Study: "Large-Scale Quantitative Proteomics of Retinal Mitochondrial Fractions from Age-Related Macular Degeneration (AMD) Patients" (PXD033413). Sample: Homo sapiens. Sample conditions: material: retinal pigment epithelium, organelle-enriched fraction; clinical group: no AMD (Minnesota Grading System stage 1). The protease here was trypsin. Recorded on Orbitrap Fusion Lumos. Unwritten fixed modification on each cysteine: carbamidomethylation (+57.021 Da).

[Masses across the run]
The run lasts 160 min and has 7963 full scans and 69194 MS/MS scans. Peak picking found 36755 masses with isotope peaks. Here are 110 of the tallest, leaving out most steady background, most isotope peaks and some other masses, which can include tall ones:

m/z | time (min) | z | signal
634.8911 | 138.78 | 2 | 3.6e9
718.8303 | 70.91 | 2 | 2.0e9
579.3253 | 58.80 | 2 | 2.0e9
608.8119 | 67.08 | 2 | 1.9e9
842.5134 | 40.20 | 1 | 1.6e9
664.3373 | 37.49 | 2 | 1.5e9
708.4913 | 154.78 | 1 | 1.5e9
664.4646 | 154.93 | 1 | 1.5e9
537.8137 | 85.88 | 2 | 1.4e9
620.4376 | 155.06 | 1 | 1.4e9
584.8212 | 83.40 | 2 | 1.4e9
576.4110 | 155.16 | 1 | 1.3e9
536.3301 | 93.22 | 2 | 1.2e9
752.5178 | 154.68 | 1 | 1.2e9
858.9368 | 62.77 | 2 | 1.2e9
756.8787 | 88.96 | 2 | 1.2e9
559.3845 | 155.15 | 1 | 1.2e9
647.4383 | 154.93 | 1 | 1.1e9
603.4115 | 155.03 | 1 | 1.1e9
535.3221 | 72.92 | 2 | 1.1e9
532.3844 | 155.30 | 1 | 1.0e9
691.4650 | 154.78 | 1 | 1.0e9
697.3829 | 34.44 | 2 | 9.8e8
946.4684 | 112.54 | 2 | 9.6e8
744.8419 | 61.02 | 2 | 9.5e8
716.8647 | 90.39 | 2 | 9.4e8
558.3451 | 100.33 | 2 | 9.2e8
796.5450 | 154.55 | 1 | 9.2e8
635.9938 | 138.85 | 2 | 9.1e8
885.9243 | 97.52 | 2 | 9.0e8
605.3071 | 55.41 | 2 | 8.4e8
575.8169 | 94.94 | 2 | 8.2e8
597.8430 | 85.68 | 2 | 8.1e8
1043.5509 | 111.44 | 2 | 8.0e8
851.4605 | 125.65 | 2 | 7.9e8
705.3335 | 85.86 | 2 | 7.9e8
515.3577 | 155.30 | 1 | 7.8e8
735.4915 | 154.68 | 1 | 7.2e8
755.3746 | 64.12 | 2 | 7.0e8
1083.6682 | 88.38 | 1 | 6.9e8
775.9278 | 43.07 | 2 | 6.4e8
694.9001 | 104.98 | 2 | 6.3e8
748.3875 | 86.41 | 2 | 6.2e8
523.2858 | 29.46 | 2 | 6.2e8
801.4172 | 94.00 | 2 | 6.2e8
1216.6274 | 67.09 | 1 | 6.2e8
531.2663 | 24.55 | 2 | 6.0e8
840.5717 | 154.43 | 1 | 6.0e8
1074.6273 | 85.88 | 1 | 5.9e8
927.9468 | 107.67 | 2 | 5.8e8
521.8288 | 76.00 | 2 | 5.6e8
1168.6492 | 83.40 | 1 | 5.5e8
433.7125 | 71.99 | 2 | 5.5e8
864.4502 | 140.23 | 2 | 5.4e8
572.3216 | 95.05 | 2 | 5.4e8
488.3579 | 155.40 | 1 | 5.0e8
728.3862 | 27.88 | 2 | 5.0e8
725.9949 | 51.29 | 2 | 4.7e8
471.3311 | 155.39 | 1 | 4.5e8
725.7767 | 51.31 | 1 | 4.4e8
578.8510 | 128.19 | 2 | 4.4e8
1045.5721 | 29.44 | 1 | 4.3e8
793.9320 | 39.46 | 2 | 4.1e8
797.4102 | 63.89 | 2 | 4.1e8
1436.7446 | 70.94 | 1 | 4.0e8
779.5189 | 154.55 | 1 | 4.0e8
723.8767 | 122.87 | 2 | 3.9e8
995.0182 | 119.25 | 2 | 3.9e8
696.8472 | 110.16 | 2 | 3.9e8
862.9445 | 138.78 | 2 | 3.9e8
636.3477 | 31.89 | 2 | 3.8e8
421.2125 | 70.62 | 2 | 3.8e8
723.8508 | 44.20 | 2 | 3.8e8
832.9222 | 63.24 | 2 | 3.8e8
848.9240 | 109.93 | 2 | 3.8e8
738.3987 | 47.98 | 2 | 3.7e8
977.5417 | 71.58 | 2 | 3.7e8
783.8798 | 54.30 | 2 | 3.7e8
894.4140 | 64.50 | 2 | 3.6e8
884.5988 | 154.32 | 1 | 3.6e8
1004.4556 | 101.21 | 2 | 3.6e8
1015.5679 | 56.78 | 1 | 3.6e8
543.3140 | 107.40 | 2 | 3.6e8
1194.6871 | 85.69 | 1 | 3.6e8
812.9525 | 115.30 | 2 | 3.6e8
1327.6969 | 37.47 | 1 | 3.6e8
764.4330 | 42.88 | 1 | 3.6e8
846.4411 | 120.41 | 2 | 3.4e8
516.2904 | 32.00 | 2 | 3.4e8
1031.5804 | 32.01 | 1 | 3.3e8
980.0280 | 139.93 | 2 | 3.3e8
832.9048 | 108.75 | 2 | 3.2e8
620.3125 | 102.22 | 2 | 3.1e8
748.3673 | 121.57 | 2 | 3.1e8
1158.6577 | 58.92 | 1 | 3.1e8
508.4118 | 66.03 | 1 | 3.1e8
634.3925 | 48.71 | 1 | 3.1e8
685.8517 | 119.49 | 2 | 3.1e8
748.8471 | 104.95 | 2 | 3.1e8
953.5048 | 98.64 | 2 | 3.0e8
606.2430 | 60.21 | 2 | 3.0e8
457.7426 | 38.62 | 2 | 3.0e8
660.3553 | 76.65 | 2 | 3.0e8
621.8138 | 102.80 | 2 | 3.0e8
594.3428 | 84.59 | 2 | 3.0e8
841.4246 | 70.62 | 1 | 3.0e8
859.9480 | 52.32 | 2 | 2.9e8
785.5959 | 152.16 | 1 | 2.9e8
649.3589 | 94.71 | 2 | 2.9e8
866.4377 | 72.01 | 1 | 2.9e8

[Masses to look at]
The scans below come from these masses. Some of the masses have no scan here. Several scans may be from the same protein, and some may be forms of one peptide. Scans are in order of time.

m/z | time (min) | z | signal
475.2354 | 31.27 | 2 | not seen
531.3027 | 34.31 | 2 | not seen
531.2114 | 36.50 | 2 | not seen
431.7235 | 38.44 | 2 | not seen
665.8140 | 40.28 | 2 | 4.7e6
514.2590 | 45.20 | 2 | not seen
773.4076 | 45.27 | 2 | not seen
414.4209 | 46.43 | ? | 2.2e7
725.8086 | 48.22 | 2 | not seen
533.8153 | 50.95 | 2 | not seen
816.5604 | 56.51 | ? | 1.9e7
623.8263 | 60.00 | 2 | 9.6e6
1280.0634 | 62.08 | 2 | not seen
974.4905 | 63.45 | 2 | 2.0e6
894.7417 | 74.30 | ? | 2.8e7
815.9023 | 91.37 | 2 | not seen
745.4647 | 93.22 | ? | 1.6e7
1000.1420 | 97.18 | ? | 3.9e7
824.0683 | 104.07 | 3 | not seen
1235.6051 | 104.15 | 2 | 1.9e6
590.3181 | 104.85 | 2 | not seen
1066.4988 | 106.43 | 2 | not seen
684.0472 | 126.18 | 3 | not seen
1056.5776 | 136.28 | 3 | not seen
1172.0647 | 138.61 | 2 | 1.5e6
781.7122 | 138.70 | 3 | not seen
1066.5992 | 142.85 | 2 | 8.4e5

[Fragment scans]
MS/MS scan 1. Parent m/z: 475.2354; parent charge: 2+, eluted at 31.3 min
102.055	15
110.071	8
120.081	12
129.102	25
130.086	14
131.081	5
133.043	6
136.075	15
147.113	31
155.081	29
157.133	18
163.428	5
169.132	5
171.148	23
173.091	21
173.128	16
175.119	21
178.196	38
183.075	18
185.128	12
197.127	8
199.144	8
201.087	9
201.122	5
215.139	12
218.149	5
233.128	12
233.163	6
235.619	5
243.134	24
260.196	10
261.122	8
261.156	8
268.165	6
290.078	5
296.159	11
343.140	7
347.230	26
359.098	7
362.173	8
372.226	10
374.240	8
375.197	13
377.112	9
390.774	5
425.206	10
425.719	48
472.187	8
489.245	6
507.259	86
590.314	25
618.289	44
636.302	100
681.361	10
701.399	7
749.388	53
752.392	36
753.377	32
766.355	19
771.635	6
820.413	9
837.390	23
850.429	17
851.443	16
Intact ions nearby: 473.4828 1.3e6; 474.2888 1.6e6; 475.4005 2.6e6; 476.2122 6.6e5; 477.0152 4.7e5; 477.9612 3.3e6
Annotated peaks:
147.113	y1
260.196	y2
347.230	y3
507.259	y4
636.302	y5
749.388	y6
375.197	y6++
820.413	y7
201.087	b2
129.102	y1-H2O
130.086	y1-NH3
489.245	y4-H2O
618.289	y5-H2O
183.075	b2-H2O
296.159	b3-H2O
425.206	b4-H2O
102.055	a1
173.091	a2
157.133	AL-CO internal
173.128	SL-CO internal
185.128	AL internal
201.122	SL internal
215.139	LE-CO internal
243.134	LE internal
290.078	EC internal
377.112	ECS internal
133.043	Imm-C(cam)
Interpretation: EALECSLK
Match confidence: 0.99
Competing matches: none close
From: Endoplasmic reticulum transmembrane helix translocase (ATP13A1, Q9HD20)

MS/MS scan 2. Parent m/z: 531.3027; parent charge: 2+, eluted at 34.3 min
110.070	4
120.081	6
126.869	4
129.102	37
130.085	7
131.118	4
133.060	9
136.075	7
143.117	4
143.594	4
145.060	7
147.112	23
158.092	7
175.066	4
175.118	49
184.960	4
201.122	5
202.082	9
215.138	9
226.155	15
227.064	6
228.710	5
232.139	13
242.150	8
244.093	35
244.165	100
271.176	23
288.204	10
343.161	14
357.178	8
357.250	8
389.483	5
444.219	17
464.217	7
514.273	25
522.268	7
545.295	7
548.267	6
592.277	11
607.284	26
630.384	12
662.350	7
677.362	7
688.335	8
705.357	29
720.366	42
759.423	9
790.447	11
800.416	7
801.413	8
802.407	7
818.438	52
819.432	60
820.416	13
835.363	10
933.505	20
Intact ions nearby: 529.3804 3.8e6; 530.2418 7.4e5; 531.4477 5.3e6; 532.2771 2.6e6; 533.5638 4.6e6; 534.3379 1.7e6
Annotated peaks:
147.112	y1
244.165	y2
357.250	y3
933.505	y8
464.217	b4
592.277	b5
705.357	b6
818.438	b7
129.102	y1-H2O
130.085	y1-NH3
226.155	y2-H2O
688.335	b6-NH3
800.416	b7-H2O
801.413	b7-NH3
677.362	a6
790.447	a7
357.178	DQI internal
136.075	Imm-Y
Interpretation: KGYDQIIPK
Match confidence: 0.99
Competing matches: none close
From: Protein O-glucosyltransferase 1 (POGLUT1, Q8NBL1)

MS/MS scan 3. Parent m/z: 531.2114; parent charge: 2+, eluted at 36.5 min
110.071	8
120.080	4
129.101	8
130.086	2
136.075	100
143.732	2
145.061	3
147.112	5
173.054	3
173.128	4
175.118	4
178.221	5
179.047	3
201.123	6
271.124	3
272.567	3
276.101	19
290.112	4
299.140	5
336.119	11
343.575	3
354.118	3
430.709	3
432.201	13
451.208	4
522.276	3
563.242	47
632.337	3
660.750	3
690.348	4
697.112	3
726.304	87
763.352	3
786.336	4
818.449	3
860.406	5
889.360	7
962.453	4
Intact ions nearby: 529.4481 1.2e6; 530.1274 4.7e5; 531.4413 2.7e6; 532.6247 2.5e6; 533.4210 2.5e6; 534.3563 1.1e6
Annotated peaks:
179.047	y1
276.101	y2
432.201	y3
563.242	y4
726.304	y5
889.360	y6
173.054	b2
336.119	b3
145.061	a2
451.208	YMR internal
136.075	Imm-Y
Interpretation: DGYYMRPC
Match confidence: 0.99
Competing matches: none close
From: 4-trimethylaminobutyraldehyde dehydrogenase (ALDH9A1, P49189)

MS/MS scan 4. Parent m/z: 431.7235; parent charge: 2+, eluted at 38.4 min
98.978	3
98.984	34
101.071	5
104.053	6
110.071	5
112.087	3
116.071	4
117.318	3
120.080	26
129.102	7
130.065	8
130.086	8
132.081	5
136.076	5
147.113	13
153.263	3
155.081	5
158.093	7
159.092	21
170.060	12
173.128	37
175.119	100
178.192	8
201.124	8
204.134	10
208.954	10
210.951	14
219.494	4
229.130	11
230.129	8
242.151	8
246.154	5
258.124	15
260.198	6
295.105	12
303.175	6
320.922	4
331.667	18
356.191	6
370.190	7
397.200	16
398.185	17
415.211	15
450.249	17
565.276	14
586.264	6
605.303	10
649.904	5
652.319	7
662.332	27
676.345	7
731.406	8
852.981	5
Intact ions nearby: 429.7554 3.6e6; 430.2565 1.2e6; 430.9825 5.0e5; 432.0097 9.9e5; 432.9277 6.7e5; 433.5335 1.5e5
Annotated peaks:
175.119	y1
303.175	y2
450.249	y3
565.276	y4
662.332	y5
331.667	y5++
201.124	b2
158.093	y1-NH3
173.128	a2
101.071	Imm-Q
112.087	Imm-R-NH3
120.080	Imm-F
Interpretation: SIPDFQR
Match confidence: 0.98
Competing matches: none close
From: Ubiquitin carboxyl-terminal hydrolase 5 (USP5, P45974)

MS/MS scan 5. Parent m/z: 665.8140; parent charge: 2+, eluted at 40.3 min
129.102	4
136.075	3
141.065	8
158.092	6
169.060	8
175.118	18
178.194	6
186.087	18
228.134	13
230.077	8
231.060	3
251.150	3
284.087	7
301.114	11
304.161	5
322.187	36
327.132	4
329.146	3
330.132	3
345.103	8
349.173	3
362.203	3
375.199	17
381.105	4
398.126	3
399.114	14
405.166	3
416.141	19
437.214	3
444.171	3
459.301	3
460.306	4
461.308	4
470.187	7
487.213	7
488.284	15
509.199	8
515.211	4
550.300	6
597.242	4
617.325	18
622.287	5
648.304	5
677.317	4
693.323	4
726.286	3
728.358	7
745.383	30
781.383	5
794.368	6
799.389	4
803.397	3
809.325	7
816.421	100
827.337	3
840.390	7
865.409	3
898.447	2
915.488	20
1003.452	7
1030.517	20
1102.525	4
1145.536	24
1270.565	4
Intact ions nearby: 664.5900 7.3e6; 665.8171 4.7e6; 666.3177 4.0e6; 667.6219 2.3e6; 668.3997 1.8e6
Annotated peaks:
175.118	y1
304.161	y2
375.199	y3
488.284	y4
617.325	y5
745.383	y6
816.421	y7
915.488	y8
1030.517	y9
1145.536	y10
186.087	b2
301.114	b3
416.141	b4
515.211	b5
728.358	y6-NH3
799.389	y7-NH3
169.060	b2-NH3
284.087	b3-NH3
398.126	b4-H2O
399.114	b4-NH3
158.092	a2
487.213	a5
230.077	ND internal
231.060	DD internal
329.146	AQE internal
330.132	DDV internal
345.103	NDD internal
444.171	NDDV internal
Interpretation: ANDDVAQEIAER
Match confidence: 0.99
Competing matches: none close
From: Protein O-glucosyltransferase 1 (POGLUT1, Q8NBL1)

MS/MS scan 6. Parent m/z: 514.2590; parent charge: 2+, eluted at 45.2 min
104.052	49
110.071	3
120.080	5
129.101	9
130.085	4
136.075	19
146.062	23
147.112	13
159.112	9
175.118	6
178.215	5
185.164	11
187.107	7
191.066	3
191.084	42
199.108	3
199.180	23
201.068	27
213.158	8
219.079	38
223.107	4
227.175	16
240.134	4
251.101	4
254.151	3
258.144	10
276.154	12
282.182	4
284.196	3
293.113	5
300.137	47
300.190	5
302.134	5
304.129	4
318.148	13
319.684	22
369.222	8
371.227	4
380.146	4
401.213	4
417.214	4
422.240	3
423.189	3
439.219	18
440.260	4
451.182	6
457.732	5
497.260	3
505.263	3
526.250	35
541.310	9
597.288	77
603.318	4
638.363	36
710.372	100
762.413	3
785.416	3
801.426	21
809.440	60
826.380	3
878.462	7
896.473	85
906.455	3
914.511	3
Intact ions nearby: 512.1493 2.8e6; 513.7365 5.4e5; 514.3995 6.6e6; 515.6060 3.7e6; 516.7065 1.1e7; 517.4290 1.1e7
Annotated peaks:
147.112	y1
276.154	y2
439.219	y3
526.250	y4
597.288	y5
710.372	y6
809.440	y7
896.473	y8
219.079	b2
318.148	b3
129.101	y1-H2O
130.085	y1-NH3
258.144	y2-H2O
878.462	y8-H2O
201.068	b2-H2O
300.137	b3-H2O
191.084	a2
159.112	SV-CO internal
185.164	VL-CO internal
187.107	SV internal
213.158	VL internal
223.107	SY-CO internal
251.101	SY internal
282.182	SVL-H2O internal
284.196	VLA internal
293.113	YE internal
300.190	SVL internal
371.227	SVLA internal
380.146	SYE internal
451.182	ASYE internal
104.052	Imm-M
136.075	Imm-Y
Interpretation: MSVLASYEK
Match confidence: 0.99
Competing matches: none close
From: Endoplasmic reticulum transmembrane helix translocase (ATP13A1, Q9HD20)
Likely interfering peptide: IIYPTAPPR (2+), giving y1 175.118, b2 227.175, y3 369.222, y4 440.260, y5 541.310, y6 638.363, y7 801.426, y8 914.511

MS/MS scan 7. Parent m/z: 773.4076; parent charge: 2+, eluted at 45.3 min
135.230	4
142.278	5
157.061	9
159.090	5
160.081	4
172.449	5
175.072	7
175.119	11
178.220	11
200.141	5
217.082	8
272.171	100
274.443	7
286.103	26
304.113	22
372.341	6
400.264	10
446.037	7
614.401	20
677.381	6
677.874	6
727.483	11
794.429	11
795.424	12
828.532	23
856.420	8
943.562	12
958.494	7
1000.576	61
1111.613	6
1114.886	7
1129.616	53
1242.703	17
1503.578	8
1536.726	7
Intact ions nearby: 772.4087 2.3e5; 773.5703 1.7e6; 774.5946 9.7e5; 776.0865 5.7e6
Annotated peaks:
175.119	y1
272.171	y2
400.264	y3
614.401	y5
727.483	y6
828.532	y7
943.562	y8
1000.576	y9
1129.616	y10
1242.703	y11
175.072	b2
304.113	b3
1111.613	y10-H2O
677.381	y12-H2O++
677.874	y12-NH3++
157.061	b2-H2O
286.103	b3-H2O
217.082	SE internal
Interpretation: SSELEGDTITLKPR
Match confidence: 0.99
Competing matches: none close
From: Serine/threonine-protein kinase MARK2 (MARK2, Q7KZI7)

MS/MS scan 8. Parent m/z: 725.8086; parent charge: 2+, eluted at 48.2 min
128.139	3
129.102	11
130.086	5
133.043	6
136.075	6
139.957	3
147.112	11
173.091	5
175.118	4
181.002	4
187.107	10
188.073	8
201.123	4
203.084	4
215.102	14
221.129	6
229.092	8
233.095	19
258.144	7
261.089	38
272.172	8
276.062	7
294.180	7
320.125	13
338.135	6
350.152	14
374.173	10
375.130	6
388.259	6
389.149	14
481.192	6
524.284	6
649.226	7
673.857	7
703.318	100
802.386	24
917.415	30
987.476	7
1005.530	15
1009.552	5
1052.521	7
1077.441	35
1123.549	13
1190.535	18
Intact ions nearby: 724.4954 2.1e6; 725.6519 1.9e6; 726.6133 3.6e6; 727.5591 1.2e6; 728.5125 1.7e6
Annotated peaks:
175.118	y1
272.172	y2
703.318	y6
802.386	y7
917.415	y8
1077.441	y9
1190.535	y10
261.089	b2
374.173	b3
649.226	b5
233.095	a2
187.107	DV-CO internal
215.102	DV internal
276.062	CD internal
375.130	CDV internal
389.149	LCD internal
133.043	Imm-C(cam)
Interpretation: MELCDVPSCSPR
Match confidence: 0.99
Competing matches: none close
From: Tyrosine-protein kinase transmembrane receptor ROR2 (ROR2, Q01974)

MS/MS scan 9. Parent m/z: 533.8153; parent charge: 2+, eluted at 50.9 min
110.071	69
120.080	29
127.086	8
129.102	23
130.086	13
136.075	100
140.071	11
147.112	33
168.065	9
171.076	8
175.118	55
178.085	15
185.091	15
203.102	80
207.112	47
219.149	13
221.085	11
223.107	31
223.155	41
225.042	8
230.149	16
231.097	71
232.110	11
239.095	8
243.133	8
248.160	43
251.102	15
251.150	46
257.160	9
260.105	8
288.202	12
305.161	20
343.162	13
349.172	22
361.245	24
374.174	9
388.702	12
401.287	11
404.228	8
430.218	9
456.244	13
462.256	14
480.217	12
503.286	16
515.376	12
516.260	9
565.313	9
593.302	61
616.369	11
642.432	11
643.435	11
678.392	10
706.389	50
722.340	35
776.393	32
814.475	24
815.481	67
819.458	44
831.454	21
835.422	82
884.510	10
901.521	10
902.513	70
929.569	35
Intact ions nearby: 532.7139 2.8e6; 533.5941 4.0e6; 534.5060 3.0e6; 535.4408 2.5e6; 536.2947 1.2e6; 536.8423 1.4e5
Annotated peaks:
147.112	y1
248.160	y2
361.245	y3
929.569	y8
251.150	b2
480.217	b4
593.302	b5
706.389	b6
819.458	b7
129.102	y1-H2O
130.086	y1-NH3
230.149	y2-H2O
902.513	b8-H2O
223.155	a2
678.392	a6
343.162	LDN internal
456.244	LDNL internal
110.071	Imm-H
Interpretation: HLDNLLLTK
Match confidence: 0.99
Competing matches: none close
From: Phosphatidylinositol 3-kinase catalytic subunit type 3 (PIK3C3, Q8NEB9)

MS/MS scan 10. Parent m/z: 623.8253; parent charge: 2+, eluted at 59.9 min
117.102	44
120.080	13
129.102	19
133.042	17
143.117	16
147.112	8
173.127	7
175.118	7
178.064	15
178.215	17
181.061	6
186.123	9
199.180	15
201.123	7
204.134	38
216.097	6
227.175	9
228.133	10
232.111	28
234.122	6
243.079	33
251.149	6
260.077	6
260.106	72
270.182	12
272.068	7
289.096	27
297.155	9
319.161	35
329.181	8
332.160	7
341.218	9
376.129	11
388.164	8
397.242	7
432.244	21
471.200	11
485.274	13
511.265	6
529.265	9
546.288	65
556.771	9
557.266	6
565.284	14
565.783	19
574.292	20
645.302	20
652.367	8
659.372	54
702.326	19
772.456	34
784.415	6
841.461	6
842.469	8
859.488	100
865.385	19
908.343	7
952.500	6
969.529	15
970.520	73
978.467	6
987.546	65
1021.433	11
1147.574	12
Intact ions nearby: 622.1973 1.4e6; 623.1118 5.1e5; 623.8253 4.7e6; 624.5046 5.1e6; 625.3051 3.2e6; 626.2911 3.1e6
Annotated peaks:
147.112	y1
204.134	y2
319.161	y3
432.244	y4
546.288	y5
659.372	y6
772.456	y7
859.488	y8
987.546	y9
1147.574	y10
574.292	y10++
260.106	b2
388.164	b3
129.102	y1-H2O
186.123	y2-H2O
529.265	y5-NH3
969.529	y9-H2O
970.520	y9-NH3
485.274	y9-H2O++
565.284	y10-H2O++
565.783	y10-NH3++
232.111	a2
173.127	SL-CO internal
199.180	LI-CO internal
201.123	SL internal
216.097	QS internal
227.175	LI internal
228.133	IN internal
289.096	CQ internal
329.181	QSL internal
341.218	LIN internal
376.129	CQS internal
133.042	Imm-C(cam)
Interpretation: VCQSLINLDGK
Match confidence: 0.99
Competing matches: none close
From: Type 2 phosphatidylinositol 4,5-bisphosphate 4-phosphatase (PIP4P2, Q8N4L2)

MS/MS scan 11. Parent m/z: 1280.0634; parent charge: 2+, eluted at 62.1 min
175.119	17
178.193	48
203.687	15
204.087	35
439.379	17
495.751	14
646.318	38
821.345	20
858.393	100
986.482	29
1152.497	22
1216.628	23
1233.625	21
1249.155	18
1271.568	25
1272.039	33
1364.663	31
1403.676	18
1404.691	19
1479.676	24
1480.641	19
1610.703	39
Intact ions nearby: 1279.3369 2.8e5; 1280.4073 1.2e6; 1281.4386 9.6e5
Annotated peaks:
175.119	y1
646.318	y5
858.393	y7
986.482	y8
1364.663	y11
1479.676	y12
1610.703	y13
821.345	b7
1271.568	parent-NH3++
Interpretation: NGNYCVLQMDQSYKPDENEVR
Match confidence: 0.90
Competing matches: none close
From: Bifunctional purine biosynthesis protein ATIC (ATIC, P31939)

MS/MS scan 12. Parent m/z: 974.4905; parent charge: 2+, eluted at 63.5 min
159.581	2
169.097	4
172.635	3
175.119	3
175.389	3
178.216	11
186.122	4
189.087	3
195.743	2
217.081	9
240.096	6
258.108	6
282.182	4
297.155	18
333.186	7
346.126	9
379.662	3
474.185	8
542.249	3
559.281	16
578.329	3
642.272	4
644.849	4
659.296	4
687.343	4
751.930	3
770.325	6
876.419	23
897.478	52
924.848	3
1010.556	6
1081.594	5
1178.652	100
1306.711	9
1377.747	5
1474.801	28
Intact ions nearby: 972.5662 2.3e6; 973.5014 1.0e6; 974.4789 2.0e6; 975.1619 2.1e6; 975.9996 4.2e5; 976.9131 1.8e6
Annotated peaks:
175.119	y1
333.186	y3
559.281	y5
687.343	y6
897.478	y8
1010.556	y9
1081.594	y10
1178.652	y11
1306.711	y12
1377.747	y13
1474.801	y14
217.081	b2
346.126	b3
474.185	b4
642.272	b6
770.325	b7
542.249	y5-NH3
644.849	y12-H2O++
189.087	a2
169.097	PA internal
240.096	EQ-H2O internal
258.108	EQ internal
282.182	PAL internal
297.155	QPA internal
578.329	PAQPAL internal
Interpretation: SEEQPAQPALPIQPEGTR
Match confidence: 0.99
Competing matches: none close
From: Type 2 phosphatidylinositol 4,5-bisphosphate 4-phosphatase (PIP4P2, Q8N4L2)

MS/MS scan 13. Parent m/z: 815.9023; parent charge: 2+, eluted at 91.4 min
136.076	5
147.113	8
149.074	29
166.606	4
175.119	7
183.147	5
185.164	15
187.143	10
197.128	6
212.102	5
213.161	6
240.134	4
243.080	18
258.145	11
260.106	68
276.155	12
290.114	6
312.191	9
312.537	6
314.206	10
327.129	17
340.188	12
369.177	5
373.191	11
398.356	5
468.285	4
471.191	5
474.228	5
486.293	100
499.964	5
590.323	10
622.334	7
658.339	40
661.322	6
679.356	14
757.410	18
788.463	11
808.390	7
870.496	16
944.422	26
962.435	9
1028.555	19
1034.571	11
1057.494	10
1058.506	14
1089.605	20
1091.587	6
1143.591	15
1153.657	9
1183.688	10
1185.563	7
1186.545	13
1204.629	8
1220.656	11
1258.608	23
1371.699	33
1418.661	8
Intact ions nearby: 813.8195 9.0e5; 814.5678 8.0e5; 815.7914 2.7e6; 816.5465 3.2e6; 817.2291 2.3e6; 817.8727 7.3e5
Annotated peaks:
147.113	y1
276.155	y2
486.293	y4
658.339	y6
757.410	y7
870.496	y8
1028.555	y10
1143.591	y11
1258.608	y12
1371.699	y13
260.106	b2
373.191	b3
258.145	y2-H2O
468.285	y4-H2O
243.080	b2-NH3
471.191	b4-NH3
185.164	LV-CO internal
213.161	LV internal
314.206	TLV internal
340.188	PLE internal
369.177	VGDP internal
Interpretation: MQLDDGTLVGDPLEK
Match confidence: 0.99
Competing matches: none close
From: Endoplasmic reticulum transmembrane helix translocase (ATP13A1, Q9HD20)

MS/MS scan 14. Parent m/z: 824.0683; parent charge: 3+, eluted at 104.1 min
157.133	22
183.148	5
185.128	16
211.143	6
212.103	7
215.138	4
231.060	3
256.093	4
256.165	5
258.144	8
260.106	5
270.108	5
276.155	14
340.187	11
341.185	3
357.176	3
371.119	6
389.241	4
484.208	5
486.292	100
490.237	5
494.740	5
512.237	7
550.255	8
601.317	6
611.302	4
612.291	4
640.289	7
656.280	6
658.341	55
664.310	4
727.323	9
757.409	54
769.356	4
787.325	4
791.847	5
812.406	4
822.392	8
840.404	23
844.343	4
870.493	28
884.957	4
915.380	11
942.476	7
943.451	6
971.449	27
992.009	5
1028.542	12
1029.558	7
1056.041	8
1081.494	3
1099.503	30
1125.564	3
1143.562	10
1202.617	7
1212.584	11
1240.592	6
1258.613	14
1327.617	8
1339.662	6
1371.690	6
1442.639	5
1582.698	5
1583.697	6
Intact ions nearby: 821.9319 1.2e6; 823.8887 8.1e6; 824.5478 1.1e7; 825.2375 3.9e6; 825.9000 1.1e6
Compared with scan 13, this peptide measures about 839.39 Da heavier. Shared peaks include scan 13's y2, y4, y6, y7, y8, y12 and y13. Moved by the same mass: scan 13's b2 to 1099.503 (b10 here), b3 to 1212.584 (b11 here).
Annotated peaks:
276.155	y2
389.241	y3
486.292	y4
601.317	y5
658.341	y6
757.409	y7
870.493	y8
1258.613	y12
1371.690	y13
185.128	b2
256.165	b3
640.289	b6
727.323	b7
840.404	b8
971.449	b9
1099.503	b10
550.255	b10++
1212.584	b11
1327.617	b12
664.310	b12++
1442.639	b13
258.144	y2-H2O
1125.564	y11-H2O
1240.592	y12-H2O
822.392	b8-H2O
1081.494	b10-H2O
1582.698	b15-H2O
1583.697	b15-NH3
791.847	b15-H2O++
157.133	a2
612.291	a6
812.406	a8
943.451	a9
183.148	PL-CO internal
211.143	PL internal
215.138	TL internal
231.060	DD internal
260.106	MQ internal
270.108	GDP internal
340.187	PLE internal
357.176	QLD internal
Interpretation: ALASCHSLMQLDDGTLVGDPLEK
Match confidence: 0.99
Competing matches: none close
From: Endoplasmic reticulum transmembrane helix translocase (ATP13A1, Q9HD20)

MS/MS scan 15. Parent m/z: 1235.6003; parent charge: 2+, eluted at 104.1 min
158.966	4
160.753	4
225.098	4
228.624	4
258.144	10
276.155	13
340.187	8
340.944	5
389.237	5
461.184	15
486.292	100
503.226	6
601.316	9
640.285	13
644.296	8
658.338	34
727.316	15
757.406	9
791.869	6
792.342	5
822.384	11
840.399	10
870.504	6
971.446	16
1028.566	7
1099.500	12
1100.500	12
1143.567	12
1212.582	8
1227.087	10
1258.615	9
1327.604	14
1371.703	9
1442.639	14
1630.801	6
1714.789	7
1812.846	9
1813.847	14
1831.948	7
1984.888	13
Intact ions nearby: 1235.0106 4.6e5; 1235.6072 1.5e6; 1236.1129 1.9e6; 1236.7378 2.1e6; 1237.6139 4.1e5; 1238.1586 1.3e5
The same neutral mass as scan 14, in a different charge state and at about the same time. The peaks in common include scan 14's y3, y4, y5, y6, y7, y8, y12 and y13.
Annotated peaks:
276.155	y2
389.237	y3
486.292	y4
601.316	y5
658.338	y6
757.406	y7
870.504	y8
1028.566	y10
1143.567	y11
1258.615	y12
1371.703	y13
1630.801	y15
503.226	b5
640.285	b6
727.316	b7
840.399	b8
971.446	b9
1099.500	b10
1212.582	b11
1327.604	b12
1442.639	b13
1812.846	b17
1984.888	b19
258.144	y2-H2O
822.384	b8-H2O
792.342	b15-NH3++
1227.087	parent-NH3++
225.098	HS internal
340.187	PLE internal
1100.500	b10 isotope
1813.847	b17 isotope
Interpretation: ALASCHSLMQLDDGTLVGDPLEK
Match confidence: 0.99
Competing matches: none close
From: Endoplasmic reticulum transmembrane helix translocase (ATP13A1, Q9HD20)

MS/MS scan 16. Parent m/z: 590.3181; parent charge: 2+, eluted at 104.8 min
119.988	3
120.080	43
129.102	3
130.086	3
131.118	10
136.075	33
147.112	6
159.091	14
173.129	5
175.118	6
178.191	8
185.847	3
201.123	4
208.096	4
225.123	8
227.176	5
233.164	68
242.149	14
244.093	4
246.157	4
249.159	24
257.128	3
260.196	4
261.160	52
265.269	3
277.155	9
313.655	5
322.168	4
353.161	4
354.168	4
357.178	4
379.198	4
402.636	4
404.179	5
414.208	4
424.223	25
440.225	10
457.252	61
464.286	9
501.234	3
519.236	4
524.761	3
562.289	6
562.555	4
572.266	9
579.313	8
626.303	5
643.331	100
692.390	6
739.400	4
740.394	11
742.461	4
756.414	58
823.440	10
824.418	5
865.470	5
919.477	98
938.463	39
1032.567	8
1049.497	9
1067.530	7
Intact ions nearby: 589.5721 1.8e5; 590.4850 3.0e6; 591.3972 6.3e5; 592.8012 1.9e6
Annotated peaks:
175.118	y1
246.157	y2
457.252	y4
643.331	y5
322.168	y5++
756.414	y6
919.477	y7
1032.567	y8
261.160	b2
424.223	b3
440.225	y4-NH3
626.303	y5-NH3
313.655	y5-NH3++
233.164	a2
249.159	LY-CO internal
277.155	LY internal
120.080	Imm-F
136.075	Imm-Y
159.091	Imm-W
Interpretation: FLYIWPNAR
Match confidence: 0.99
Competing matches: none close
From: Methylcrotonoyl-CoA carboxylase beta chain, mitochondrial (MCCC2, Q9HCC0)
Likely interfering peptide: LQDMLDGFIK (2+), giving y1 147.112, b2 242.149, y2 260.196, b3 357.178, y4 464.286, y5 579.313, y7 823.440, y8 938.463

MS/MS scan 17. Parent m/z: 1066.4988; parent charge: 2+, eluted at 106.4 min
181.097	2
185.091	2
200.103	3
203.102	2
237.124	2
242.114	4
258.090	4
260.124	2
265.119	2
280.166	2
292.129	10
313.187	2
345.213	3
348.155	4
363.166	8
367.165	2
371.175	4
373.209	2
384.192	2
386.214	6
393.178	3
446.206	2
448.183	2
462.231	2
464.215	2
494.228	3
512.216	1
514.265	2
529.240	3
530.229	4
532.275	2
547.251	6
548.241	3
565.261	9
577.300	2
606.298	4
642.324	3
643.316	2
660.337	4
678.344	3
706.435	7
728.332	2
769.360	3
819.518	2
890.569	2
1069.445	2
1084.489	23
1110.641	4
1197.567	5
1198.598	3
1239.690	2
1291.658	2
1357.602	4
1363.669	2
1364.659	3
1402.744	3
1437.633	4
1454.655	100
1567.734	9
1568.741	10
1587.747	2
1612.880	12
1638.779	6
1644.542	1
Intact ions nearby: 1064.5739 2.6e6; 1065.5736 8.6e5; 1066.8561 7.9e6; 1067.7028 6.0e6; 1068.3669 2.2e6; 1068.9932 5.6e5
Annotated peaks:
386.214	y3
606.298	y5
769.360	y6
1084.489	y9
1197.567	y10
1357.602	y11
1454.655	y12
1567.734	y13
1638.779	y14
203.102	b2
494.228	b4
565.261	b5
678.344	b6
1437.633	y12-NH3
185.091	b2-H2O
348.155	b3-H2O
547.251	b5-H2O
548.241	b5-NH3
660.337	b6-H2O
200.103	QA internal
237.124	TY-CO internal
258.090	PC internal
265.119	TY internal
292.129	YQ internal
313.187	QAL internal
363.166	YQA internal
371.175	LPC internal
393.178	TYQ internal
464.215	TYQA internal
1568.741	y13 isotope
Interpretation: TTYQALPCLPSMYGYPNR
Match confidence: 0.99
Competing matches: none close
From: Coatomer subunit alpha (COPA, P53621)
Likely interfering peptide: TTGIVM(ox)DSGDGVTHTVPIYEGYALPHAILR (3+), giving b3 260.124, b4 373.209, y6 706.435, y7 819.518, y10 1110.641, y11 1239.690, y12 1402.744, y14 1612.880

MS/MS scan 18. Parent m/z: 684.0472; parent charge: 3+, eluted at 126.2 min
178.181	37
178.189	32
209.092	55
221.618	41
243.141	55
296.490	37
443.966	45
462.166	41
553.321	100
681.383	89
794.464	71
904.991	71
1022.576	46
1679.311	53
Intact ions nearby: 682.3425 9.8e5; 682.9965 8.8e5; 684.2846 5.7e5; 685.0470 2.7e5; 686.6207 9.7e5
Annotated peaks:
553.321	y4
681.383	y5
794.464	y6
1022.576	y8
Interpretation: NKLDLETLTDILQHQIR
Match confidence: 0.90
Competing matches: none close
From: Arylamine N-acetyltransferase 1 (NAT1, P18440)

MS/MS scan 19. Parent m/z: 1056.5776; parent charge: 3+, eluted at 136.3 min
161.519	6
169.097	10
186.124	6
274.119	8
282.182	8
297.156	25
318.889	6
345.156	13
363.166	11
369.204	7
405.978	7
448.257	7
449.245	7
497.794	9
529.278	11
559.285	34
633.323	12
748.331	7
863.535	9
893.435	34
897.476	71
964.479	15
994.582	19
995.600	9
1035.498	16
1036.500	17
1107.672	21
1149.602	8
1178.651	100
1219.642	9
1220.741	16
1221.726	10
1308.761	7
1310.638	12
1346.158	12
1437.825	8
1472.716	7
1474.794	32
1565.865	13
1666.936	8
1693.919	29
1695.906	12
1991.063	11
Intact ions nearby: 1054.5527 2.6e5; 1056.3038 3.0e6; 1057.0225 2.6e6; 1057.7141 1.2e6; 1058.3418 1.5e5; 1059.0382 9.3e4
Relative to scan 12, this peptide measures about 1219.74 Da heavier. Shared peaks include that scan's y5, y8, y11 and y14. Shifted by that mass: that scan's b3 to 1565.865 (b14 here), b4 to 1693.919 (b15 here).
Annotated peaks:
559.285	y5
897.476	y8
449.245	y8++
1178.651	y11
1474.794	y14
863.535	b8
994.582	b9
497.794	b9++
1107.672	b10
1220.741	b11
1565.865	b14
1693.919	b15
169.097	PA internal
282.182	PAL internal
297.156	QPA internal
Interpretation: RIINLGPVMLISEEQPAQPALPIQPEGTR
Match confidence: 0.90
Competing matches: none close
From: Type 2 phosphatidylinositol 4,5-bisphosphate 4-phosphatase (PIP4P2, Q8N4L2)

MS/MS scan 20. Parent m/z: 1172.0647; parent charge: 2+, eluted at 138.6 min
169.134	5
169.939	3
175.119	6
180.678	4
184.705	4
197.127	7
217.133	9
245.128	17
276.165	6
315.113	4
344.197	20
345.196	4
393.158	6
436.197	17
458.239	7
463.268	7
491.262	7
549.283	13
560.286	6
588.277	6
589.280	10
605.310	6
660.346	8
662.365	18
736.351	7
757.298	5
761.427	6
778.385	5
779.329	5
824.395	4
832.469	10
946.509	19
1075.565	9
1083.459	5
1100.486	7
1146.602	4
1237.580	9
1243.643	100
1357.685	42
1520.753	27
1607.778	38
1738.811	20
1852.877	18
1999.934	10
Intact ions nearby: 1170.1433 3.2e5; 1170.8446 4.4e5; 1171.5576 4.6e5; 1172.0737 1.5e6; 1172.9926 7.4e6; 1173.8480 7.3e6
Annotated peaks:
175.119	y1
276.165	y2
436.197	y3
549.283	y4
662.365	y5
761.427	y6
832.469	y7
946.509	y8
1075.565	y9
1146.602	y10
1243.643	y11
1357.685	y12
1520.753	y13
1607.778	y14
1738.811	y15
1852.877	y16
1999.934	y17
245.128	b2
344.197	b3
491.262	b4
605.310	b5
736.351	b6
1100.486	b9
588.277	b5-NH3
1083.459	b9-NH3
217.133	a2
463.268	a4
169.134	PV-CO internal
197.127	PV internal
393.158	FNM internal
458.239	PVFN internal
589.280	PVFNM internal
Interpretation: FPVFNMSYNPAENAVLLCTR
Match confidence: 0.99
Competing matches: none close
From: Coatomer subunit alpha (COPA, P53621)

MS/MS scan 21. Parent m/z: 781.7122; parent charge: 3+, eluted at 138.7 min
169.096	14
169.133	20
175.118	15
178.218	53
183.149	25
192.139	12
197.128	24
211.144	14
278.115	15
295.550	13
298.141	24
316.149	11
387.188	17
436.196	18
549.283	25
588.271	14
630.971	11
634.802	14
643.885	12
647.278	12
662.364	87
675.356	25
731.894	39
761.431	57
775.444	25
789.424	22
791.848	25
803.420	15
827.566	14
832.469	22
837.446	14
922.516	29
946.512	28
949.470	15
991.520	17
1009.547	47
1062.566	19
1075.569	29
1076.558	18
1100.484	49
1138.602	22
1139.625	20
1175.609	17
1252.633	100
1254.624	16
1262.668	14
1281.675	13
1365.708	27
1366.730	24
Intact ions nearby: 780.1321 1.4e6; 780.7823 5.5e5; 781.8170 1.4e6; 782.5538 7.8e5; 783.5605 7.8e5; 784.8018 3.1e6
The same neutral mass as scan 20, in a different charge state and at about the same time. Recurring here: scan 20's b9, y1, y3, y4, y5, y6, y7 and y8.
Annotated peaks:
175.118	y1
436.196	y3
549.283	y4
662.364	y5
761.431	y6
832.469	y7
946.512	y8
1100.484	b9
298.141	PAE internal
Interpretation: FPVFNMSYNPAENAVLLCTR
Match confidence: 0.90
Competing matches: none close
From: Coatomer subunit alpha (COPA, P53621)
Likely interfering peptide: VPINESFISMVIGR (2+), giving b2 197.128, y7 775.444, y8 922.516, y9 1009.547, y11 1252.633, y12 1365.708

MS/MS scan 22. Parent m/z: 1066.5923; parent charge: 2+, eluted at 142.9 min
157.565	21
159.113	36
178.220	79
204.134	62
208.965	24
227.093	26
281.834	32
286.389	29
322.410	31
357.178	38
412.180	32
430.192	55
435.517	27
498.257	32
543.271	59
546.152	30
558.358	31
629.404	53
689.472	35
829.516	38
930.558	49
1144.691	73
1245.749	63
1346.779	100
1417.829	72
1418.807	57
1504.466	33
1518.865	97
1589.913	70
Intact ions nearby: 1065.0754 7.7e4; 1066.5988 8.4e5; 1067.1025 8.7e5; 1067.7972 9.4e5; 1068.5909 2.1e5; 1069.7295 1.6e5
Annotated peaks:
204.134	y2
558.358	y5
629.404	y6
829.516	y8
930.558	y9
1144.691	y11
1245.749	y12
1346.779	y13
1417.829	y14
1518.865	y15
1589.913	y16
430.192	b4
543.271	b5
412.180	b4-H2O
159.113	a2
357.178	ENL internal
Interpretation: SVENLATATTTLTSLAQLLGK
Match confidence: 0.99
Competing matches: none close
From: GPI-anchor transamidase component PIGS (PIGS, Q96S52)

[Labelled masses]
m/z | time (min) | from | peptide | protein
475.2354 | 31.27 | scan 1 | EALECSLK | ATP13A1
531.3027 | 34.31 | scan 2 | KGYDQIIPK | POGLUT1
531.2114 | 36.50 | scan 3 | DGYYMRPC | ALDH9A1
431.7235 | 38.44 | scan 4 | SIPDFQR | USP5
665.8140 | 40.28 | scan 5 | ANDDVAQEIAER | POGLUT1
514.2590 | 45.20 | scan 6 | MSVLASYEK | ATP13A1
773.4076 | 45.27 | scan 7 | SSELEGDTITLKPR | MARK2
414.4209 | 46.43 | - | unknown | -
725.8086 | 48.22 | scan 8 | MELCDVPSCSPR | ROR2
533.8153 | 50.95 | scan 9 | HLDNLLLTK | PIK3C3
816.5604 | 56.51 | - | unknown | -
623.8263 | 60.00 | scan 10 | VCQSLINLDGK | PIP4P2
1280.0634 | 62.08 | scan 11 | NGNYCVLQMDQSYKPDENEVR | ATIC
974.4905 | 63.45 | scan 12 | SEEQPAQPALPIQPEGTR | PIP4P2
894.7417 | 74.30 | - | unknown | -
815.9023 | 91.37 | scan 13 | MQLDDGTLVGDPLEK | ATP13A1
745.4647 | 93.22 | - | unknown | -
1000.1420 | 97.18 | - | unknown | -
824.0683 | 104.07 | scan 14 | ALASCHSLMQLDDGTLVGDPLEK | ATP13A1
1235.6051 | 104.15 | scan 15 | ALASCHSLMQLDDGTLVGDPLEK | ATP13A1
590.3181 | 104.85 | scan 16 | FLYIWPNAR | MCCC2
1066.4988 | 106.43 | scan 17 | TTYQALPCLPSMYGYPNR | COPA
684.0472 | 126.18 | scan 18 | NKLDLETLTDILQHQIR | NAT1
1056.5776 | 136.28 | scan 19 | RIINLGPVMLISEEQPAQPALPIQPEGTR | PIP4P2
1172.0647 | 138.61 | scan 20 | FPVFNMSYNPAENAVLLCTR | COPA
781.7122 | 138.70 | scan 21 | FPVFNMSYNPAENAVLLCTR | COPA
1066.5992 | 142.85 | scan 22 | SVENLATATTTLTSLAQLLGK | PIGS

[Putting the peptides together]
- Scans 1, 6, 13, 14 and 15: 4 peptides of Endoplasmic reticulum transmembrane helix translocase (ATP13A1, Q9HD20). These scans cover residues 570-592, 633-641 and 707-714 of its 1204 residues.
- Scans 2 and 5: 2 peptides of Protein O-glucosyltransferase 1 (POGLUT1, Q8NBL1). These scans cover residues 330-341 and 378-386 of its 392 residues.
- Scans 10, 12 and 19: 3 peptides of Type 2 phosphatidylinositol 4,5-bisphosphate 4-phosphatase (PIP4P2, Q8N4L2). These scans cover residues 60-70 and 123-151 of its 257 residues.
- Scans 17, 20 and 21: 2 peptides of Coatomer subunit alpha (COPA, P53621). These scans cover residues 363-382 and 968-985 of its 1224 residues.